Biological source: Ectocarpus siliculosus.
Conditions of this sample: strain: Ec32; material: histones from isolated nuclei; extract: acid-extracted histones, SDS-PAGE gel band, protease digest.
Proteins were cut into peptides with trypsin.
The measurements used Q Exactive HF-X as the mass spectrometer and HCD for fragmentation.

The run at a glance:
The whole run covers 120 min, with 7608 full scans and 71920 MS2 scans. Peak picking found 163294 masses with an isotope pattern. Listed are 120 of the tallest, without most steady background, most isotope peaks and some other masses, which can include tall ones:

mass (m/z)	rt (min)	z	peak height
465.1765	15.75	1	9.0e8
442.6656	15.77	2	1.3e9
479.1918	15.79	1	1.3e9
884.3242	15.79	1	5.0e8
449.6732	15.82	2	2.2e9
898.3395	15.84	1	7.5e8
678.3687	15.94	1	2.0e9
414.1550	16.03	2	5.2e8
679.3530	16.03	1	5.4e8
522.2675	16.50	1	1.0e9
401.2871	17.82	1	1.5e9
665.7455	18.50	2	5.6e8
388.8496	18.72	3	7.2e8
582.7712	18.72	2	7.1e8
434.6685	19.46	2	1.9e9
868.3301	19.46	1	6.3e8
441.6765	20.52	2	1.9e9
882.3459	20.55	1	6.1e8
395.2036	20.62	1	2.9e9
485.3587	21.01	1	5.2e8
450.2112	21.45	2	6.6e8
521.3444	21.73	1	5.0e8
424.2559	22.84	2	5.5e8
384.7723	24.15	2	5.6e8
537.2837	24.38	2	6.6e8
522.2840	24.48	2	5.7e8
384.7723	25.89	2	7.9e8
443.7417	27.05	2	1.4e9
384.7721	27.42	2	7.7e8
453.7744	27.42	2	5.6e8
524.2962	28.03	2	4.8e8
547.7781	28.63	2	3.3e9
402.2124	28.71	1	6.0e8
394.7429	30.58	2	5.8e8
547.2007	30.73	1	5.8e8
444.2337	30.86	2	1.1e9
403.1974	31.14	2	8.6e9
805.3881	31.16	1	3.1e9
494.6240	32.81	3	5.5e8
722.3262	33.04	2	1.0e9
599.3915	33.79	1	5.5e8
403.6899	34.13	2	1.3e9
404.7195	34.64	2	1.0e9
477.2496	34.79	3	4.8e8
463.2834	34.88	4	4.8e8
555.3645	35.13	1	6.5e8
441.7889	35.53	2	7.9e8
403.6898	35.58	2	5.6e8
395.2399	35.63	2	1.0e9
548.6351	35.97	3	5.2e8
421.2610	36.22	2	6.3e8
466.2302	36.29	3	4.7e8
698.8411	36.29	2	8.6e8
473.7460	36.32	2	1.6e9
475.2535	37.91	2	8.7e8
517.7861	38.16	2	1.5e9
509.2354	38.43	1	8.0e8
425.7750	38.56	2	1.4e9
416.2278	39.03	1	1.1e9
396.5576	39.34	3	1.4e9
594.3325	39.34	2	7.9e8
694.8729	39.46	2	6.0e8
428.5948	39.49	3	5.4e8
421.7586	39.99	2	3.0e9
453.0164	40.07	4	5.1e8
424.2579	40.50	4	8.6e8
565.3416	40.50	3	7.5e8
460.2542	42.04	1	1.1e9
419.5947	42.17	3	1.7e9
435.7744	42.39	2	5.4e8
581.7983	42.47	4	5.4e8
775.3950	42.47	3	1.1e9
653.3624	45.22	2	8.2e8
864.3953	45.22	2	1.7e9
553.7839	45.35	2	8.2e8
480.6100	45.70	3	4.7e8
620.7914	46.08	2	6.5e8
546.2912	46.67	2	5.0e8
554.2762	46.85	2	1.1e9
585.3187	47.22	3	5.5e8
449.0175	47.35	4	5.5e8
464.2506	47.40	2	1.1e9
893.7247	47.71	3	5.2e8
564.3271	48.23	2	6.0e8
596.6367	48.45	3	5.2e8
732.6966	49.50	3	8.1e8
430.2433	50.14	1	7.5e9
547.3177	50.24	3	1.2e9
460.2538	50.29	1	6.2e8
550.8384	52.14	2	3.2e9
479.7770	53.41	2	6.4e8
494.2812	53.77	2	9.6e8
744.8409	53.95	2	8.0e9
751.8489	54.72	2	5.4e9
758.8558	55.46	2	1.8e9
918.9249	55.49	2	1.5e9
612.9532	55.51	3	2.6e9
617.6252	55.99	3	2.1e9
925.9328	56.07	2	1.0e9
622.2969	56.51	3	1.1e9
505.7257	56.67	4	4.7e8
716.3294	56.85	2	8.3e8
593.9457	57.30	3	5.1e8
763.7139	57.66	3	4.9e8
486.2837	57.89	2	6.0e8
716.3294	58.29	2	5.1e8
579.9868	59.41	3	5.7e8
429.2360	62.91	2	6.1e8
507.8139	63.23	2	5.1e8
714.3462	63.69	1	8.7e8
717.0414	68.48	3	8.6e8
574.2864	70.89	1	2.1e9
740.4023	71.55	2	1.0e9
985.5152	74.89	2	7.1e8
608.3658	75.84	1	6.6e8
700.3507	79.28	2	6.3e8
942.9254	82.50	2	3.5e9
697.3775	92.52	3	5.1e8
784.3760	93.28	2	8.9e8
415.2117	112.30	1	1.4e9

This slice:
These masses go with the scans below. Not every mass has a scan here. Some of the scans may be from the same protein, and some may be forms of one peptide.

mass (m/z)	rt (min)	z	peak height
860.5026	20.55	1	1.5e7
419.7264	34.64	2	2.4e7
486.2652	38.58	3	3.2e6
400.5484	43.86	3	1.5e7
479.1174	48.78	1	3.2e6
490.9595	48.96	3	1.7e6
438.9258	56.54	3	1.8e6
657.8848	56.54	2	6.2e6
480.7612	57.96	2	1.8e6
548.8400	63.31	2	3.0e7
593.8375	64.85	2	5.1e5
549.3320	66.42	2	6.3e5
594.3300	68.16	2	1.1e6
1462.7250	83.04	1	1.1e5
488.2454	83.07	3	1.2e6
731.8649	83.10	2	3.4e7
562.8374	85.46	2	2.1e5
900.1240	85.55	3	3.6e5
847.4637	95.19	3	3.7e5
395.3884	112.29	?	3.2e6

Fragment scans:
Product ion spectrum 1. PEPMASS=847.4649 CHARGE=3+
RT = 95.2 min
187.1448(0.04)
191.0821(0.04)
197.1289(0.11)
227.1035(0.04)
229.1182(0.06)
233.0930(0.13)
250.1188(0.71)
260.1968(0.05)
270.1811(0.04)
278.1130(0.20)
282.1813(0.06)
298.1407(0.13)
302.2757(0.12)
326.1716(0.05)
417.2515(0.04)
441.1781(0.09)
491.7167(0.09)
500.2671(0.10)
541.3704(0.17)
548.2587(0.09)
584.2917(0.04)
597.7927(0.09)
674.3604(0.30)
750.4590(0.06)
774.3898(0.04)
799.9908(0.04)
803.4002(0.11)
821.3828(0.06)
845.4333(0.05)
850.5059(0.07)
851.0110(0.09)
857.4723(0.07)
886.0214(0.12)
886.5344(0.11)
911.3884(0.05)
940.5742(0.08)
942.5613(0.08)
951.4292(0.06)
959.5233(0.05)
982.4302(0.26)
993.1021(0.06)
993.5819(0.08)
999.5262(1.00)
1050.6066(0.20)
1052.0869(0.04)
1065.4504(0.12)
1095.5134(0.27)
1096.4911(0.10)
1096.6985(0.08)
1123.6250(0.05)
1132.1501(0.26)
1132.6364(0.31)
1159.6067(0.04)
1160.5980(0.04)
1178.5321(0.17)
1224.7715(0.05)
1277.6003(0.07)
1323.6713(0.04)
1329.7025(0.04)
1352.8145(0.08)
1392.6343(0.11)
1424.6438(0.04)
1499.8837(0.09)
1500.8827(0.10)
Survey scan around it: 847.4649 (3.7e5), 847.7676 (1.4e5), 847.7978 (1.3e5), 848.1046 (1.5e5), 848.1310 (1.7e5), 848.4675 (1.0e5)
Best candidate: NYYDTLATVFGAKGVSAQLPALLK
Estimated confidence: confident, 99%
Source protein: ZNF598/HEL2 PAH domain-containing protein (Esi_0638_0005, D7G5E7)
Fragment ions:
260.1968,y2
187.1448,y3++
541.3704,y5
940.5742,y9
1224.7715,y12
1352.8145,y14
1499.8837,y15
750.4590,y15++
799.9908,y16++
850.5059,y17++
886.0214,y18++
942.5613,y19++
993.1021,y20++
1050.6066,y21++
1132.1501,y22++
278.1130,b2
441.1781,b3
1123.6250,y22-NH3++
250.1188,a2
282.1813,int LPA
851.0110,y17++ 13C
1500.8827,y15 13C
Further peaks fit a co-eluting peptide: VGLFVLDEADEMLSR (2+), giving b3 270.1811, b4 417.2515, y7 821.3828, y9 1065.4504, y10 1178.5321, y11 1277.6003

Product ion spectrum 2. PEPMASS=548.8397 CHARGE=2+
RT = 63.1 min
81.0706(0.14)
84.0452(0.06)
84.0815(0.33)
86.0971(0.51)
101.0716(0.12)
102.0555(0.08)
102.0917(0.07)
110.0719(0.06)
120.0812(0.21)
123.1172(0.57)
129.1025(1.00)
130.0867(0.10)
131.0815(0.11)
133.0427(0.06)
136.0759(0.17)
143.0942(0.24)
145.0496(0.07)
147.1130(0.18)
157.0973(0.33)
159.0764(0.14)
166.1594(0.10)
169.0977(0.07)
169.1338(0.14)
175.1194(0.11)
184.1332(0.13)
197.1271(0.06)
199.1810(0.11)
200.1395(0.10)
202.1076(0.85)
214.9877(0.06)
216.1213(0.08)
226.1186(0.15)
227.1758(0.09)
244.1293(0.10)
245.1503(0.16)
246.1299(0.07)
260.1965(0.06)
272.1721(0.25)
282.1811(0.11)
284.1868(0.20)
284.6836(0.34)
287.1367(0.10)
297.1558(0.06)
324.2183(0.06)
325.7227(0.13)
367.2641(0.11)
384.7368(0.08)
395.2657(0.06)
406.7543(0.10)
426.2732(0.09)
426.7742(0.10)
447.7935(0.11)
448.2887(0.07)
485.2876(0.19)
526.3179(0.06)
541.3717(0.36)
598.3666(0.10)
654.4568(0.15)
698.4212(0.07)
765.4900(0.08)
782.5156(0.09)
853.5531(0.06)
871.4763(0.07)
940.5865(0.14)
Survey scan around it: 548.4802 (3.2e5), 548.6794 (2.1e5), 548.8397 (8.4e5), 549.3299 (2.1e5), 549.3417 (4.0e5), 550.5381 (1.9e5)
Against scan 1, the neutral mass is about 1443.71 Da lighter. The peaks in common include scan 1's y2, y5 and y9.
Best candidate: GVSAQLPALLK
Estimated confidence: confident, 99%
Source protein: ZNF598/HEL2 PAH domain-containing protein (Esi_0638_0005, D7G5E7)
Fragment ions:
147.1130,y1
260.1965,y2
541.3717,y5
654.4568,y6
782.5156,y7
853.5531,y8
940.5865,y9
157.0973,b2
244.1293,b3
130.0867,y1-NH3
765.4900,y7-NH3
226.1186,b3-H2O
297.1558,b4-H2O
129.1025,a2
282.1811,int LPA
287.1367,int SAQ
395.2657,int LPAL
84.0452,Imm-Q-NH3
84.0815,Imm-K-NH3
86.0971,Imm-L/I
101.0716,Imm-Q

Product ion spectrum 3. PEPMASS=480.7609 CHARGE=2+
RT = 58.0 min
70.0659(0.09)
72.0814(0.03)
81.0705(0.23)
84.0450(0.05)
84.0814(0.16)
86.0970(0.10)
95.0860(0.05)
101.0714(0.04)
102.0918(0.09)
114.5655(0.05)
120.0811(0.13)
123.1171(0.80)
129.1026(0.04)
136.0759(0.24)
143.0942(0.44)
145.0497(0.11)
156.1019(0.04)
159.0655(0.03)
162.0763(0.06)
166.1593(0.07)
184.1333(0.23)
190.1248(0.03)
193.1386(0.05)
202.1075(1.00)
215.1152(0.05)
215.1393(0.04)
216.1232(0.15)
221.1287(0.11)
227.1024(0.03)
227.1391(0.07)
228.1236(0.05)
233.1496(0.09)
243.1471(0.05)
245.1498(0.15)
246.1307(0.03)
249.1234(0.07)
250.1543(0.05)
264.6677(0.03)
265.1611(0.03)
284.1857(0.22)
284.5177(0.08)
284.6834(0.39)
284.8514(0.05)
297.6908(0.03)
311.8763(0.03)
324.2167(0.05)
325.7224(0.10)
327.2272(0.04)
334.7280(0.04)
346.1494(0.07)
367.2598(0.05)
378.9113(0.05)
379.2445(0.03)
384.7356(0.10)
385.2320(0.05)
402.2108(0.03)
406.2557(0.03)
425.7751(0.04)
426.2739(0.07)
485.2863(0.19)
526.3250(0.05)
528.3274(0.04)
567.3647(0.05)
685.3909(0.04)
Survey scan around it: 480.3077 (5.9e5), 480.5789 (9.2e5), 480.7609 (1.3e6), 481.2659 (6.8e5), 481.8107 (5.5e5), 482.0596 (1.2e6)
Best candidate: not identified

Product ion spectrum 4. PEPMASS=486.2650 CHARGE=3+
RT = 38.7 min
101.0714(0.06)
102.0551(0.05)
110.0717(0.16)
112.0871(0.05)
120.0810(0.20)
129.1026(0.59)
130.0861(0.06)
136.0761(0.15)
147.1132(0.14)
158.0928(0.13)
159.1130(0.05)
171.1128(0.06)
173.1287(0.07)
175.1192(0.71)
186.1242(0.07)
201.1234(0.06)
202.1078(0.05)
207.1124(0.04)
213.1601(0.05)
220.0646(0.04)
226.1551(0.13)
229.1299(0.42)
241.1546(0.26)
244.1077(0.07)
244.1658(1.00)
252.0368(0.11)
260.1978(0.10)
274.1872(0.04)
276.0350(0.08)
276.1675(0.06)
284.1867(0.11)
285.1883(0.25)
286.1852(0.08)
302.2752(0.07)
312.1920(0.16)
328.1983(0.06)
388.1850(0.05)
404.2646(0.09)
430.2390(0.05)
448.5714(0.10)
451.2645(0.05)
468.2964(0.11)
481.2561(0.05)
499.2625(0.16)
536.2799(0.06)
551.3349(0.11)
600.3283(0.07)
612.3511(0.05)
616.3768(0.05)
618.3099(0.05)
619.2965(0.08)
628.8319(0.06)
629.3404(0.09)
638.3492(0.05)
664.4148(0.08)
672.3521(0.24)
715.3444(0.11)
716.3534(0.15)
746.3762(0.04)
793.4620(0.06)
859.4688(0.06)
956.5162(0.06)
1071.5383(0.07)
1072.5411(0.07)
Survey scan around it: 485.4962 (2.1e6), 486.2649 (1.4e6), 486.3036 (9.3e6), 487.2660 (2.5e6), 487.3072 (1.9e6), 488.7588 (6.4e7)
Best candidate: ISGKDYELFKTR
Estimated confidence: confident, 99%
Source protein: ZNF598/HEL2 PAH domain-containing protein (Esi_0638_0005, D7G5E7)
Fragment ions:
175.1192,y1
276.1675,y2
404.2646,y3
551.3349,y4
664.4148,y5
793.4620,y6
956.5162,y7
1071.5383,y8
536.2799,y8++
600.3283,y9++
628.8319,y10++
672.3521,y11++
448.5714,y11+++
201.1234,b2
158.0928,y1-NH3
388.1850,b7-H2O++
173.1287,a2
102.0551,Imm-E
112.0871,Imm-R-NH3
120.0810,Imm-F
136.0761,Imm-Y
1072.5411,y8 13C

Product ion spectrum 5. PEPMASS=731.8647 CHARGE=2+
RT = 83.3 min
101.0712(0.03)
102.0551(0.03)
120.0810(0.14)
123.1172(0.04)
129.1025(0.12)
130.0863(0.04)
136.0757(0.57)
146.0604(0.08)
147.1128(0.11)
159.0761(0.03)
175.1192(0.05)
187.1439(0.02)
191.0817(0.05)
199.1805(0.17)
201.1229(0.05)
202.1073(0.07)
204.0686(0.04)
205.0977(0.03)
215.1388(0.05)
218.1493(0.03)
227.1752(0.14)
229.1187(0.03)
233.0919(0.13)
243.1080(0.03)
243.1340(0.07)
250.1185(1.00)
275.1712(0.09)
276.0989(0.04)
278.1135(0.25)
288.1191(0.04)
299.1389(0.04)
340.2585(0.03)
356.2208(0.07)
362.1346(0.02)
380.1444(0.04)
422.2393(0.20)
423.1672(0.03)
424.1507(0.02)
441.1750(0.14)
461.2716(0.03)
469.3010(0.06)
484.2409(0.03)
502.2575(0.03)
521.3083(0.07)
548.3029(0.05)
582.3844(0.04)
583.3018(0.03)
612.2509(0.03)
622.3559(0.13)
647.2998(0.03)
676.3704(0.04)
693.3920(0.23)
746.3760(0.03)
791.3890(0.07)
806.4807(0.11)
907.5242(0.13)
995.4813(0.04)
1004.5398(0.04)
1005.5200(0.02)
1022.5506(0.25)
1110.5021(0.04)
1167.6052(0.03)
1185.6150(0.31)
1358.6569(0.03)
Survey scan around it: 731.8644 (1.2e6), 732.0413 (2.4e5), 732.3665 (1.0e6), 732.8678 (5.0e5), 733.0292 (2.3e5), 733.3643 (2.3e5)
Against scan 1, the neutral mass is about 1077.66 Da lighter. Recurring here: that scan's b2 and b3. Moved by the same mass: that scan's y12 to 147.1128 (y1 here).
Best candidate: NYYDTLATVFGAK
Estimated confidence: confident, 99%
Source protein: ZNF598/HEL2 PAH domain-containing protein (Esi_0638_0005, D7G5E7)
Fragment ions:
147.1128,y1
218.1493,y2
275.1712,y3
422.2393,y4
521.3083,y5
622.3559,y6
693.3920,y7
806.4807,y8
907.5242,y9
1022.5506,y10
1185.6150,y11
278.1135,b2
441.1750,b3
129.1025,y1-H2O
130.0863,y1-NH3
201.1229,y2-NH3
676.3704,y7-NH3
1004.5398,y10-H2O
1005.5200,y10-NH3
1167.6052,y11-H2O
423.1672,b3-H2O
424.1507,b3-NH3
250.1185,a2
187.1439,int TL-CO
205.0977,int FG
215.1388,int TL
362.1346,int YDT-H2O
380.1444,int YDT
120.0810,Imm-F
136.0757,Imm-Y

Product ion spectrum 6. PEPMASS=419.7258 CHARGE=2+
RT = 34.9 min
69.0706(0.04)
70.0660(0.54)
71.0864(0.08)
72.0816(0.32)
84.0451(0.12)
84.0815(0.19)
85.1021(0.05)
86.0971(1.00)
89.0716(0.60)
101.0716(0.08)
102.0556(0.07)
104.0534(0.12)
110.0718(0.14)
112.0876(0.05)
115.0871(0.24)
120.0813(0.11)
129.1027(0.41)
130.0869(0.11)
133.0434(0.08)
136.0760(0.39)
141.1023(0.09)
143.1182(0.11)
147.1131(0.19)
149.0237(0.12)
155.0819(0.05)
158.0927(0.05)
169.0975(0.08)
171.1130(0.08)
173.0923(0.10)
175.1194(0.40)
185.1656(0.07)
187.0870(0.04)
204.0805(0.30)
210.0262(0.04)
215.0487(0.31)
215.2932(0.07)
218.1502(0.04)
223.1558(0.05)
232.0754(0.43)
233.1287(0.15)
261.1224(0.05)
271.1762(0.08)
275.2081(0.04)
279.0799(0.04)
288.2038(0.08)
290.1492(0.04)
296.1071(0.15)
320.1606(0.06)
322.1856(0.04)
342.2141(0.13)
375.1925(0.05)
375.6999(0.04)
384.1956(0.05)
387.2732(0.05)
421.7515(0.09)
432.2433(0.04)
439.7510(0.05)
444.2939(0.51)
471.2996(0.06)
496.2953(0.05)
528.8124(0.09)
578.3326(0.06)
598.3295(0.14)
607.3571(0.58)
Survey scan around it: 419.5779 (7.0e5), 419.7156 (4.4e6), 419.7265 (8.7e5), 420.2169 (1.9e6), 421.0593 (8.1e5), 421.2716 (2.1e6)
Best candidate: unassigned

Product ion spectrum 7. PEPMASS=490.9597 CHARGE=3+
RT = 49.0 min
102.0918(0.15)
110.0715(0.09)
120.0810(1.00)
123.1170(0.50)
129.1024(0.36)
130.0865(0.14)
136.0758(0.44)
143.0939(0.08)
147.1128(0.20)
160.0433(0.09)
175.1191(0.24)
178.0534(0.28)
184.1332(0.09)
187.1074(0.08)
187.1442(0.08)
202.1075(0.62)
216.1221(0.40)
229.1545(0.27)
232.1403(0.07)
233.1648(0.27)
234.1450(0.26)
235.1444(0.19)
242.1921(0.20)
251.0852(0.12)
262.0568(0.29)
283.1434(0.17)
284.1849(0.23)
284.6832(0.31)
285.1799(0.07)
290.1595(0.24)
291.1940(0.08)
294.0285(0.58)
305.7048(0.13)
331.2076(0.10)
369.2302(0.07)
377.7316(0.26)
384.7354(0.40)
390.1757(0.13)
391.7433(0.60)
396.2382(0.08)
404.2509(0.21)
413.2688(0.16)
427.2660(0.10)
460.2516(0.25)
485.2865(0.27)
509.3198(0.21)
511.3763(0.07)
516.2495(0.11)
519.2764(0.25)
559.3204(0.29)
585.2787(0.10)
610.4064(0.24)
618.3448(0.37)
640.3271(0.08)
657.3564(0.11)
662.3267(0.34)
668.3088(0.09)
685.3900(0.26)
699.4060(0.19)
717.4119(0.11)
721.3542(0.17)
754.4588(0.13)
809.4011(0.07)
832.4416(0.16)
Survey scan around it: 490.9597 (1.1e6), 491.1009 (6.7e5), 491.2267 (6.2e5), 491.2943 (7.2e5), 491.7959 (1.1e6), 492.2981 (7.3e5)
Best candidate: RKLLQDVVDGLSK
Estimated confidence: confident, 99%
Source protein: ZNF598/HEL2 PAH domain-containing protein (Esi_0638_0005, D7G5E7)
Fragment ions:
147.1128,y1
234.1450,y2
404.2509,y4
519.2764,y5
618.3448,y6
717.4119,y7
832.4416,y8
511.3763,b4
754.4588,b6
377.7316,b6++
427.2660,b7++
129.1024,y1-H2O
130.0865,y1-NH3
699.4060,y7-H2O
485.2865,precursor-NH3+++

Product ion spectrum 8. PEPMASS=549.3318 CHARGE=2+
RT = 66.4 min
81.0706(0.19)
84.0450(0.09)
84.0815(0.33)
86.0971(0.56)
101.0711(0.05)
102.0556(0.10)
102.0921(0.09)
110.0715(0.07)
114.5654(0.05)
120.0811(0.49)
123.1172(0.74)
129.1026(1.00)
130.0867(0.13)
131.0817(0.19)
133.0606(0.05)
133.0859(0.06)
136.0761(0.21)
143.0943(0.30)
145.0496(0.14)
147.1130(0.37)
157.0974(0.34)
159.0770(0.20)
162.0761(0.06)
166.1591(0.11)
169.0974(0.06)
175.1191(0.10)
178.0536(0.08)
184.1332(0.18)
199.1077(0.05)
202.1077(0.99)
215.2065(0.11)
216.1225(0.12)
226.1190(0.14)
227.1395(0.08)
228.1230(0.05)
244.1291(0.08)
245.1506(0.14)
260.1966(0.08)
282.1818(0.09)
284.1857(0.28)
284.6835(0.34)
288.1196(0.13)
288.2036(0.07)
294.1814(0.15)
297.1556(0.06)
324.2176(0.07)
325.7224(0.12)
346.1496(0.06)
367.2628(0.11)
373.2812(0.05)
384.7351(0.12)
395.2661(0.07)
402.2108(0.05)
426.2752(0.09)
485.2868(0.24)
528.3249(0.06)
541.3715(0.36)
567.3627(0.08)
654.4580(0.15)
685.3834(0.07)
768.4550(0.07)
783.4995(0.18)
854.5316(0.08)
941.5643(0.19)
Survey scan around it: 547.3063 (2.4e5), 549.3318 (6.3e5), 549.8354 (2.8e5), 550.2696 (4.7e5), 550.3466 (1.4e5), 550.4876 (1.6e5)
Relative to scan 2, the neutral mass is about 0.98 Da heavier. Shared peaks include that scan's b2, b3, y1, y2, y5 and y6. Shifted by that mass: scan 2's y7 to 783.4995, y8 to 854.5316, y9 to 941.5643.
Best candidate: GVSAQ[Deamidated]LPALLK
Estimated confidence: confident, 99%
Source protein: ZNF598/HEL2 PAH domain-containing protein (Esi_0638_0005, D7G5E7)
Fragment ions:
147.1130,y1
260.1966,y2
373.2812,y3
541.3715,y5
654.4580,y6
783.4995,y7
854.5316,y8
941.5643,y9
157.0974,b2
244.1291,b3
130.0867,y1-NH3
226.1190,b3-H2O
297.1556,b4-H2O
129.1026,a2
282.1818,int LPA
288.1196,int SAQ[Deamidated]
395.2661,int LPAL
84.0815,Imm-K-NH3
86.0971,Imm-L/I

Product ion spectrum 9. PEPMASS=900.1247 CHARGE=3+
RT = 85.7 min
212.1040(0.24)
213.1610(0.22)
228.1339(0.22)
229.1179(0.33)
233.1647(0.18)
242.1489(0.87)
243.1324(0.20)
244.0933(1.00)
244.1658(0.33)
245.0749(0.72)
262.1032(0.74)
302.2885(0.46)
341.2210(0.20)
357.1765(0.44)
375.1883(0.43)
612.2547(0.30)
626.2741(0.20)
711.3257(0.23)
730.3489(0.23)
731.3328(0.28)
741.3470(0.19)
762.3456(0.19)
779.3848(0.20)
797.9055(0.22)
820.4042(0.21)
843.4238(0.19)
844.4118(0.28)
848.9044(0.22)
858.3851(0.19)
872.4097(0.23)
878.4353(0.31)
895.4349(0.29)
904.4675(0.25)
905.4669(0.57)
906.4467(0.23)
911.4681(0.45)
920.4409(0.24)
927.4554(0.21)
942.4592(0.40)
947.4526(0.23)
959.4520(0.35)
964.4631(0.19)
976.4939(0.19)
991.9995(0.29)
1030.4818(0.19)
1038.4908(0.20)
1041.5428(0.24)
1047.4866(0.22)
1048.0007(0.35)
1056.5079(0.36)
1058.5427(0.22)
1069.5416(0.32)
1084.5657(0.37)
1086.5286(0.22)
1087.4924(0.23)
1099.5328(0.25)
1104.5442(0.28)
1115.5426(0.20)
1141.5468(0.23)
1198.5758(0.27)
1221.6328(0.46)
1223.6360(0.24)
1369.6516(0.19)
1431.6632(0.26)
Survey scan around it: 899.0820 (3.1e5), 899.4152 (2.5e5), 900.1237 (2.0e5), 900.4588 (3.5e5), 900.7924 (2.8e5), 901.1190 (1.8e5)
Best candidate: no reliable match

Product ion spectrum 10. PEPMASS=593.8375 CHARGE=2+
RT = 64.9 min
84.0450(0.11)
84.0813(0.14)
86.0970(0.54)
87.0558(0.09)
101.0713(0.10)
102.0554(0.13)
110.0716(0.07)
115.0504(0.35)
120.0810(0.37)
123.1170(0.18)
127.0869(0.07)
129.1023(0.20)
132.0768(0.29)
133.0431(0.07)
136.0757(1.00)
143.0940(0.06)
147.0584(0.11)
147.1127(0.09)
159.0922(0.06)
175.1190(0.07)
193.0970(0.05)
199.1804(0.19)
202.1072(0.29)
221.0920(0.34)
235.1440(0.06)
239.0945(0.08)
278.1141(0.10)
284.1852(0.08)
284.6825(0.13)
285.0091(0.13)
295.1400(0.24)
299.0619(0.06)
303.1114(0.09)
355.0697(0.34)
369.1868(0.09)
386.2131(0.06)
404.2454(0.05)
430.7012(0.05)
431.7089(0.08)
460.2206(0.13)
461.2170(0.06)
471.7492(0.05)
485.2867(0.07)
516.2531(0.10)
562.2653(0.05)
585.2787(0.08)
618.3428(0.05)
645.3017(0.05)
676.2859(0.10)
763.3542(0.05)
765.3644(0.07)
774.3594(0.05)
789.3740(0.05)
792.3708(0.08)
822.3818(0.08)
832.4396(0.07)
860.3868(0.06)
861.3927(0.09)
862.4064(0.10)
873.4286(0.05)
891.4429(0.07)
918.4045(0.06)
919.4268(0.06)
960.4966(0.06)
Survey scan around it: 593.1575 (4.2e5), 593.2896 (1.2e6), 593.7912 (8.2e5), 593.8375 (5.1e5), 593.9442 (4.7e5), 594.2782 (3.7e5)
Relative to scan 7, the neutral mass is about 284.20 Da lighter. The peaks in common include scan 7's y1, y4, y6 and y8.
Best candidate: LLQDVVDGLSK
Estimated confidence: probable, 90%
Source protein: ZNF598/HEL2 PAH domain-containing protein (Esi_0638_0005, D7G5E7)
Fragment ions:
147.1127,y1
404.2454,y4
618.3428,y6
832.4396,y8
960.4966,y9
129.1023,y1-H2O
471.7492,y9-H2O++
199.1804,a2
84.0450,Imm-Q-NH3
84.0813,Imm-K-NH3
86.0970,Imm-L/I
101.0713,Imm-Q

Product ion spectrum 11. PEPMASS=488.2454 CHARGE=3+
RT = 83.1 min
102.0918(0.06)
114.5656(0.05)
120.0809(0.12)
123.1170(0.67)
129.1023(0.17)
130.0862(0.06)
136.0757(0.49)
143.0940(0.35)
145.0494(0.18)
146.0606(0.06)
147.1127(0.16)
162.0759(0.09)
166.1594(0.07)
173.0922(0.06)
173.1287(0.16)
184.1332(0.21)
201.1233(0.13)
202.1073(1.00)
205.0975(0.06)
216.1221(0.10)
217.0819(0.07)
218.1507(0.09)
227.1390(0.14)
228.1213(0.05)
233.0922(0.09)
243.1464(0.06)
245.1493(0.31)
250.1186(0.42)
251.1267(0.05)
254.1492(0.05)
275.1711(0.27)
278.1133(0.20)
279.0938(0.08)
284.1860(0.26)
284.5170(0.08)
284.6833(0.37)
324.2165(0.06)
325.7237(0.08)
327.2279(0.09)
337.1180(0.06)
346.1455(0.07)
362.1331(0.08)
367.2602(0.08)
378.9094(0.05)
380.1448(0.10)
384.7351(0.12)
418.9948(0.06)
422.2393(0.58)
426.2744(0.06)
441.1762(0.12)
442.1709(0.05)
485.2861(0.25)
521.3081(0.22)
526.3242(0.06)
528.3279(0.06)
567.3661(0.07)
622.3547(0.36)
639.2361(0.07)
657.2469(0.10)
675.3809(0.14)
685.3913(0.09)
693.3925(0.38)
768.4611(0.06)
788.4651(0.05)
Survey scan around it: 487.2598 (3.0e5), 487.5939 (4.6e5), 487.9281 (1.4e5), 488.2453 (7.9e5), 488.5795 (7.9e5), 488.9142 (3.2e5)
Same neutral mass as scan 5, in a different charge state and at about the same time. Recurring here: that scan's b3, y1, y2, y3, y4, y5, y6 and y7.
Best candidate: NYYDTLATVFGAK
Estimated confidence: confident, 99%
Source protein: ZNF598/HEL2 PAH domain-containing protein (Esi_0638_0005, D7G5E7)
Fragment ions:
147.1127,y1
218.1507,y2
275.1711,y3
422.2393,y4
521.3081,y5
622.3547,y6
693.3925,y7
278.1133,b2
441.1762,b3
657.2469,b5
129.1023,y1-H2O
130.0862,y1-NH3
201.1233,y2-NH3
675.3809,y7-H2O
788.4651,y8-H2O
639.2361,b5-H2O
250.1186,a2
362.1331,int YDT-H2O
380.1448,int YDT
120.0809,Imm-F
136.0757,Imm-Y

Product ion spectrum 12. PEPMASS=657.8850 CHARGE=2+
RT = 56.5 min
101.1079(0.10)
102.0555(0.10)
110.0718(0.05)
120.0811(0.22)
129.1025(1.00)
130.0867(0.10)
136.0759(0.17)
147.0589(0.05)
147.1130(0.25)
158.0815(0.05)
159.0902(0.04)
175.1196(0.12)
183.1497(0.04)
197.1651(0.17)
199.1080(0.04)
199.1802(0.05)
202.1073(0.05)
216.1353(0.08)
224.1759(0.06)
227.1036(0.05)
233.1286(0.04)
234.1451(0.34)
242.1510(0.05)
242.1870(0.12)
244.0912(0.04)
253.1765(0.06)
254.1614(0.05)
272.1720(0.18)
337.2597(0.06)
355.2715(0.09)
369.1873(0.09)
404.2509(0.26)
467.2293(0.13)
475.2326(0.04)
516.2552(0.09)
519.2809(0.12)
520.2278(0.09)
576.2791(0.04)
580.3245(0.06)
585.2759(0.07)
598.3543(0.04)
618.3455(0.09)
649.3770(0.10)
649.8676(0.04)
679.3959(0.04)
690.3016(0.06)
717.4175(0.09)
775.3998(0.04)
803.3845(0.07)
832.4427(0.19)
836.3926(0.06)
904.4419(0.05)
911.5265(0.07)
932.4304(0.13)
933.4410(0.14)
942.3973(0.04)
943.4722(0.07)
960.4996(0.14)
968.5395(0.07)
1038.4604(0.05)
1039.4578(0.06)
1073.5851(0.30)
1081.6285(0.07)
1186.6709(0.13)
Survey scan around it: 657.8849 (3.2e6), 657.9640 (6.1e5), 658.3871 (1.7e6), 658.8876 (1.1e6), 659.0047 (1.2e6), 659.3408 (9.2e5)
Relative to scan 10, this peptide measures about 128.10 Da heavier. Shared peaks include that scan's y1, y4, y6, y8 and y9.
Best candidate: KLLQDVVDGLSK
Estimated confidence: confident, 99%
Source protein: ZNF598/HEL2 PAH domain-containing protein (Esi_0638_0005, D7G5E7)
Fragment ions:
147.1130,y1
234.1451,y2
404.2509,y4
519.2809,y5
618.3455,y6
717.4175,y7
832.4427,y8
960.4996,y9
1073.5851,y10
1186.6709,y11
242.1870,b2
355.2715,b3
598.3543,b5
911.5265,b8
968.5395,b9
1081.6285,b10
129.1025,y1-H2O
130.0867,y1-NH3
216.1353,y2-H2O
943.4722,y9-NH3
224.1759,b2-H2O
337.2597,b3-H2O
101.1079,a1
649.3770,precursor-NH3++
242.1510,int LQ
244.0912,int QD

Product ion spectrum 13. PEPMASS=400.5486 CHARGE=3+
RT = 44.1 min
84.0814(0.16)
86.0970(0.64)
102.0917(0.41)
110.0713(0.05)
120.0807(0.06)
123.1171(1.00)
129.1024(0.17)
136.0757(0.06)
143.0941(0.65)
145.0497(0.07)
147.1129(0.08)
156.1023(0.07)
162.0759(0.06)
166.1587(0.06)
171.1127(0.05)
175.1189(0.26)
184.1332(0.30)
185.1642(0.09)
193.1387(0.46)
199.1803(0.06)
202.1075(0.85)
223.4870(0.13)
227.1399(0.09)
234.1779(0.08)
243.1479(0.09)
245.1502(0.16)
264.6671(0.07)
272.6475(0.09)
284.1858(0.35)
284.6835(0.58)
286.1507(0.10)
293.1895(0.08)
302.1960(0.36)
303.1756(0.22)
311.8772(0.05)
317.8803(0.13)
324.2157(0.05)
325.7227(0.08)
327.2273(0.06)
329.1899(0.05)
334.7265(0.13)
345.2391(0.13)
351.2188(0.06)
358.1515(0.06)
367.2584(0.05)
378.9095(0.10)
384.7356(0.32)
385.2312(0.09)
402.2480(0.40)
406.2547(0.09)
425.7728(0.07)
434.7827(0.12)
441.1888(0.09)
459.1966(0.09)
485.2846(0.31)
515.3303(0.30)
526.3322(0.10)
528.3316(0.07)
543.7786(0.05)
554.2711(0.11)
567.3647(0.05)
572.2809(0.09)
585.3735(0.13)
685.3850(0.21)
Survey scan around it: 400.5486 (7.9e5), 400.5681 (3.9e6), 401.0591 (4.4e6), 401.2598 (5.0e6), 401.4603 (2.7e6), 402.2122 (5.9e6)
Best candidate: ISGKDYELFK
Estimated confidence: possible, 60%
Also possible: another sequence or form - possible, 40%
Source protein: ZNF598/HEL2 PAH domain-containing protein (Esi_0638_0005, D7G5E7), if the peptide is right
Fragment ions:
147.1129,y1
543.7786,y9++
129.1024,y1-H2O
84.0814,Imm-K-NH3
86.0970,Imm-L/I
120.0807,Imm-F
136.0757,Imm-Y

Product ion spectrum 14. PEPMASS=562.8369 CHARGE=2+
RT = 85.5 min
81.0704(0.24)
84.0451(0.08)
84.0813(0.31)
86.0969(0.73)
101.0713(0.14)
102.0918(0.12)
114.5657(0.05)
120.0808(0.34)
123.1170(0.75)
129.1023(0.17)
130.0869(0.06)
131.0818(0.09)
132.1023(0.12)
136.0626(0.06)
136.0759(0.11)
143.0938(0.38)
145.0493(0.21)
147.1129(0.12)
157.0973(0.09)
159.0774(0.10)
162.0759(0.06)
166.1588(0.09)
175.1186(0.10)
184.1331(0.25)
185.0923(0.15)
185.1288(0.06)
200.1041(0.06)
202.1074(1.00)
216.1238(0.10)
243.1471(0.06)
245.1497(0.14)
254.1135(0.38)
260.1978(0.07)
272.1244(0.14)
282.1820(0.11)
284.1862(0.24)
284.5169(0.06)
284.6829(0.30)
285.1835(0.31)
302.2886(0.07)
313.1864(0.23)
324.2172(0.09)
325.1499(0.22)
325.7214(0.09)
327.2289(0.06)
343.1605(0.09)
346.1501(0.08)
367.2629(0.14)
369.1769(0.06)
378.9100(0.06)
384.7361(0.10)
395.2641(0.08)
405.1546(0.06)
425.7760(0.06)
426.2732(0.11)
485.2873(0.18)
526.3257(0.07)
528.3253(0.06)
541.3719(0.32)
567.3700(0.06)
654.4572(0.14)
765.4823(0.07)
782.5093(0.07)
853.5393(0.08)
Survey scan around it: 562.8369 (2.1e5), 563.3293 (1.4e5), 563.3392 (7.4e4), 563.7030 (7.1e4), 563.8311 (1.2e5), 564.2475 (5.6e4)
Relative to scan 2, this peptide measures about 27.99 Da heavier. Shared peaks include that scan's y1, y2, y5, y6, y7 and y8. Shifted by that mass: scan 2's b2 to 185.0923, b3 to 272.1244.
Best candidate: [Formyl]-GVSAQLPALLK
Estimated confidence: probable, 85%
Also possible: another sequence or form - unlikely, 15%
Source protein: ZNF598/HEL2 PAH domain-containing protein (Esi_0638_0005, D7G5E7)
Fragment ions:
147.1129,y1
260.1978,y2
541.3719,y5
654.4572,y6
782.5093,y7
853.5393,y8
185.0923,b2
272.1244,b3
343.1605,b4
129.1023,y1-H2O
130.0869,y1-NH3
765.4823,y7-NH3
254.1135,b3-H2O
325.1499,b4-H2O
157.0973,a2
282.1820,int LPA
313.1864,int AQL
395.2641,int LPAL
84.0451,Imm-Q-NH3
84.0813,Imm-K-NH3
86.0969,Imm-L/I
101.0713,Imm-Q

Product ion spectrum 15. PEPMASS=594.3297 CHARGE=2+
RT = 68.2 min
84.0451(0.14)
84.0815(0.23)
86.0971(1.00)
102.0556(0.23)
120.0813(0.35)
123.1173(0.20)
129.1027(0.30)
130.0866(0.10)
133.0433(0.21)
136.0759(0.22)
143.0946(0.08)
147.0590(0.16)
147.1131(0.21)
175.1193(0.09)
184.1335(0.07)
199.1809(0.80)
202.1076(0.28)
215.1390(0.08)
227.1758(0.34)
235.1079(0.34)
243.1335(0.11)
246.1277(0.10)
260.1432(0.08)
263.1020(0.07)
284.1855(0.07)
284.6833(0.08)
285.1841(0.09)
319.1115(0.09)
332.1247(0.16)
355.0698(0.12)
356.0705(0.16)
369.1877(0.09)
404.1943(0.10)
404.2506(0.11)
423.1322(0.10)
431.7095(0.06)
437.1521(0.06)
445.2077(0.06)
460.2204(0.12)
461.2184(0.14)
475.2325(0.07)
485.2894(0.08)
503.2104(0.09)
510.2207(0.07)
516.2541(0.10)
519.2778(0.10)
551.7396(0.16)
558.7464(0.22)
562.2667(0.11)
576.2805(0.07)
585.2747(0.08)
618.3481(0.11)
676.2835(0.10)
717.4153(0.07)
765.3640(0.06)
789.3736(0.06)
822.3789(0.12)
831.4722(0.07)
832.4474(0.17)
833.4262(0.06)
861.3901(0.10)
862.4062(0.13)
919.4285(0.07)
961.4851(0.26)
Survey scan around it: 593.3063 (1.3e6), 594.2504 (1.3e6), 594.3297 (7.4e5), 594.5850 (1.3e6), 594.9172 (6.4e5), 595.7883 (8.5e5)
Compared with scan 10, this peptide measures about 0.98 Da heavier. The peaks in common include that scan's y1, y4, y6 and y8. Moved by the same mass: scan 10's y9 to 961.4851.
Best candidate: LLQ[Deamidated]DVVDGLSK
Estimated confidence: confident, 98%
Source protein: ZNF598/HEL2 PAH domain-containing protein (Esi_0638_0005, D7G5E7)
Fragment ions:
147.1131,y1
404.2506,y4
519.2778,y5
260.1432,y5++
618.3481,y6
717.4153,y7
832.4474,y8
961.4851,y9
227.1758,b2
129.1027,y1-H2O
130.0866,y1-NH3
199.1809,a2
84.0815,Imm-K-NH3
86.0971,Imm-L/I

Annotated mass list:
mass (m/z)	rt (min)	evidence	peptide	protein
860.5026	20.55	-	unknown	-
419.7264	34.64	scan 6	unknown	-
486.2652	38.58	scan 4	ISGKDYELFKTR	ZNF598/HEL2 PAH domain-containing protein (D7G5E7)
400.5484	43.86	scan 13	ISGKDYELFK (uncertain)	ZNF598/HEL2 PAH domain-containing protein (D7G5E7), if the peptide is right
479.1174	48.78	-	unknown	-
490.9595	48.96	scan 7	RKLLQDVVDGLSK	ZNF598/HEL2 PAH domain-containing protein (D7G5E7)
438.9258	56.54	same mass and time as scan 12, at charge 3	KLLQDVVDGLSK	ZNF598/HEL2 PAH domain-containing protein (D7G5E7)
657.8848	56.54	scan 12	KLLQDVVDGLSK	ZNF598/HEL2 PAH domain-containing protein (D7G5E7)
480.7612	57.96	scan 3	unknown	-
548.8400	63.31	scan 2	GVSAQLPALLK	ZNF598/HEL2 PAH domain-containing protein (D7G5E7)
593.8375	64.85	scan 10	LLQDVVDGLSK	ZNF598/HEL2 PAH domain-containing protein (D7G5E7)
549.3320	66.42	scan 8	GVSAQ[Deamidated]LPALLK	ZNF598/HEL2 PAH domain-containing protein (D7G5E7)
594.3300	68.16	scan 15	LLQ[Deamidated]DVVDGLSK	ZNF598/HEL2 PAH domain-containing protein (D7G5E7)
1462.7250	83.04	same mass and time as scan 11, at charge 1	NYYDTLATVFGAK	ZNF598/HEL2 PAH domain-containing protein (D7G5E7)
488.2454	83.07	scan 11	NYYDTLATVFGAK	ZNF598/HEL2 PAH domain-containing protein (D7G5E7)
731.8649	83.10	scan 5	NYYDTLATVFGAK	ZNF598/HEL2 PAH domain-containing protein (D7G5E7)
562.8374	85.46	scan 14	[Formyl]-GVSAQLPALLK	ZNF598/HEL2 PAH domain-containing protein (D7G5E7)
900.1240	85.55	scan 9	unknown	-
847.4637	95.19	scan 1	NYYDTLATVFGAKGVSAQLPALLK	ZNF598/HEL2 PAH domain-containing protein (D7G5E7)
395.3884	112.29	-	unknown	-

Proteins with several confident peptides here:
- Scans 1, 2, 4, 5, 7, 8, 10, 11, 12, 14 and 15: 7 peptides of ZNF598/HEL2 PAH domain-containing protein (Esi_0638_0005, D7G5E7). These scans cover residues 937-948, 961-984 and 991-1003 of its 1003 residues. Scan 13 may belong here too.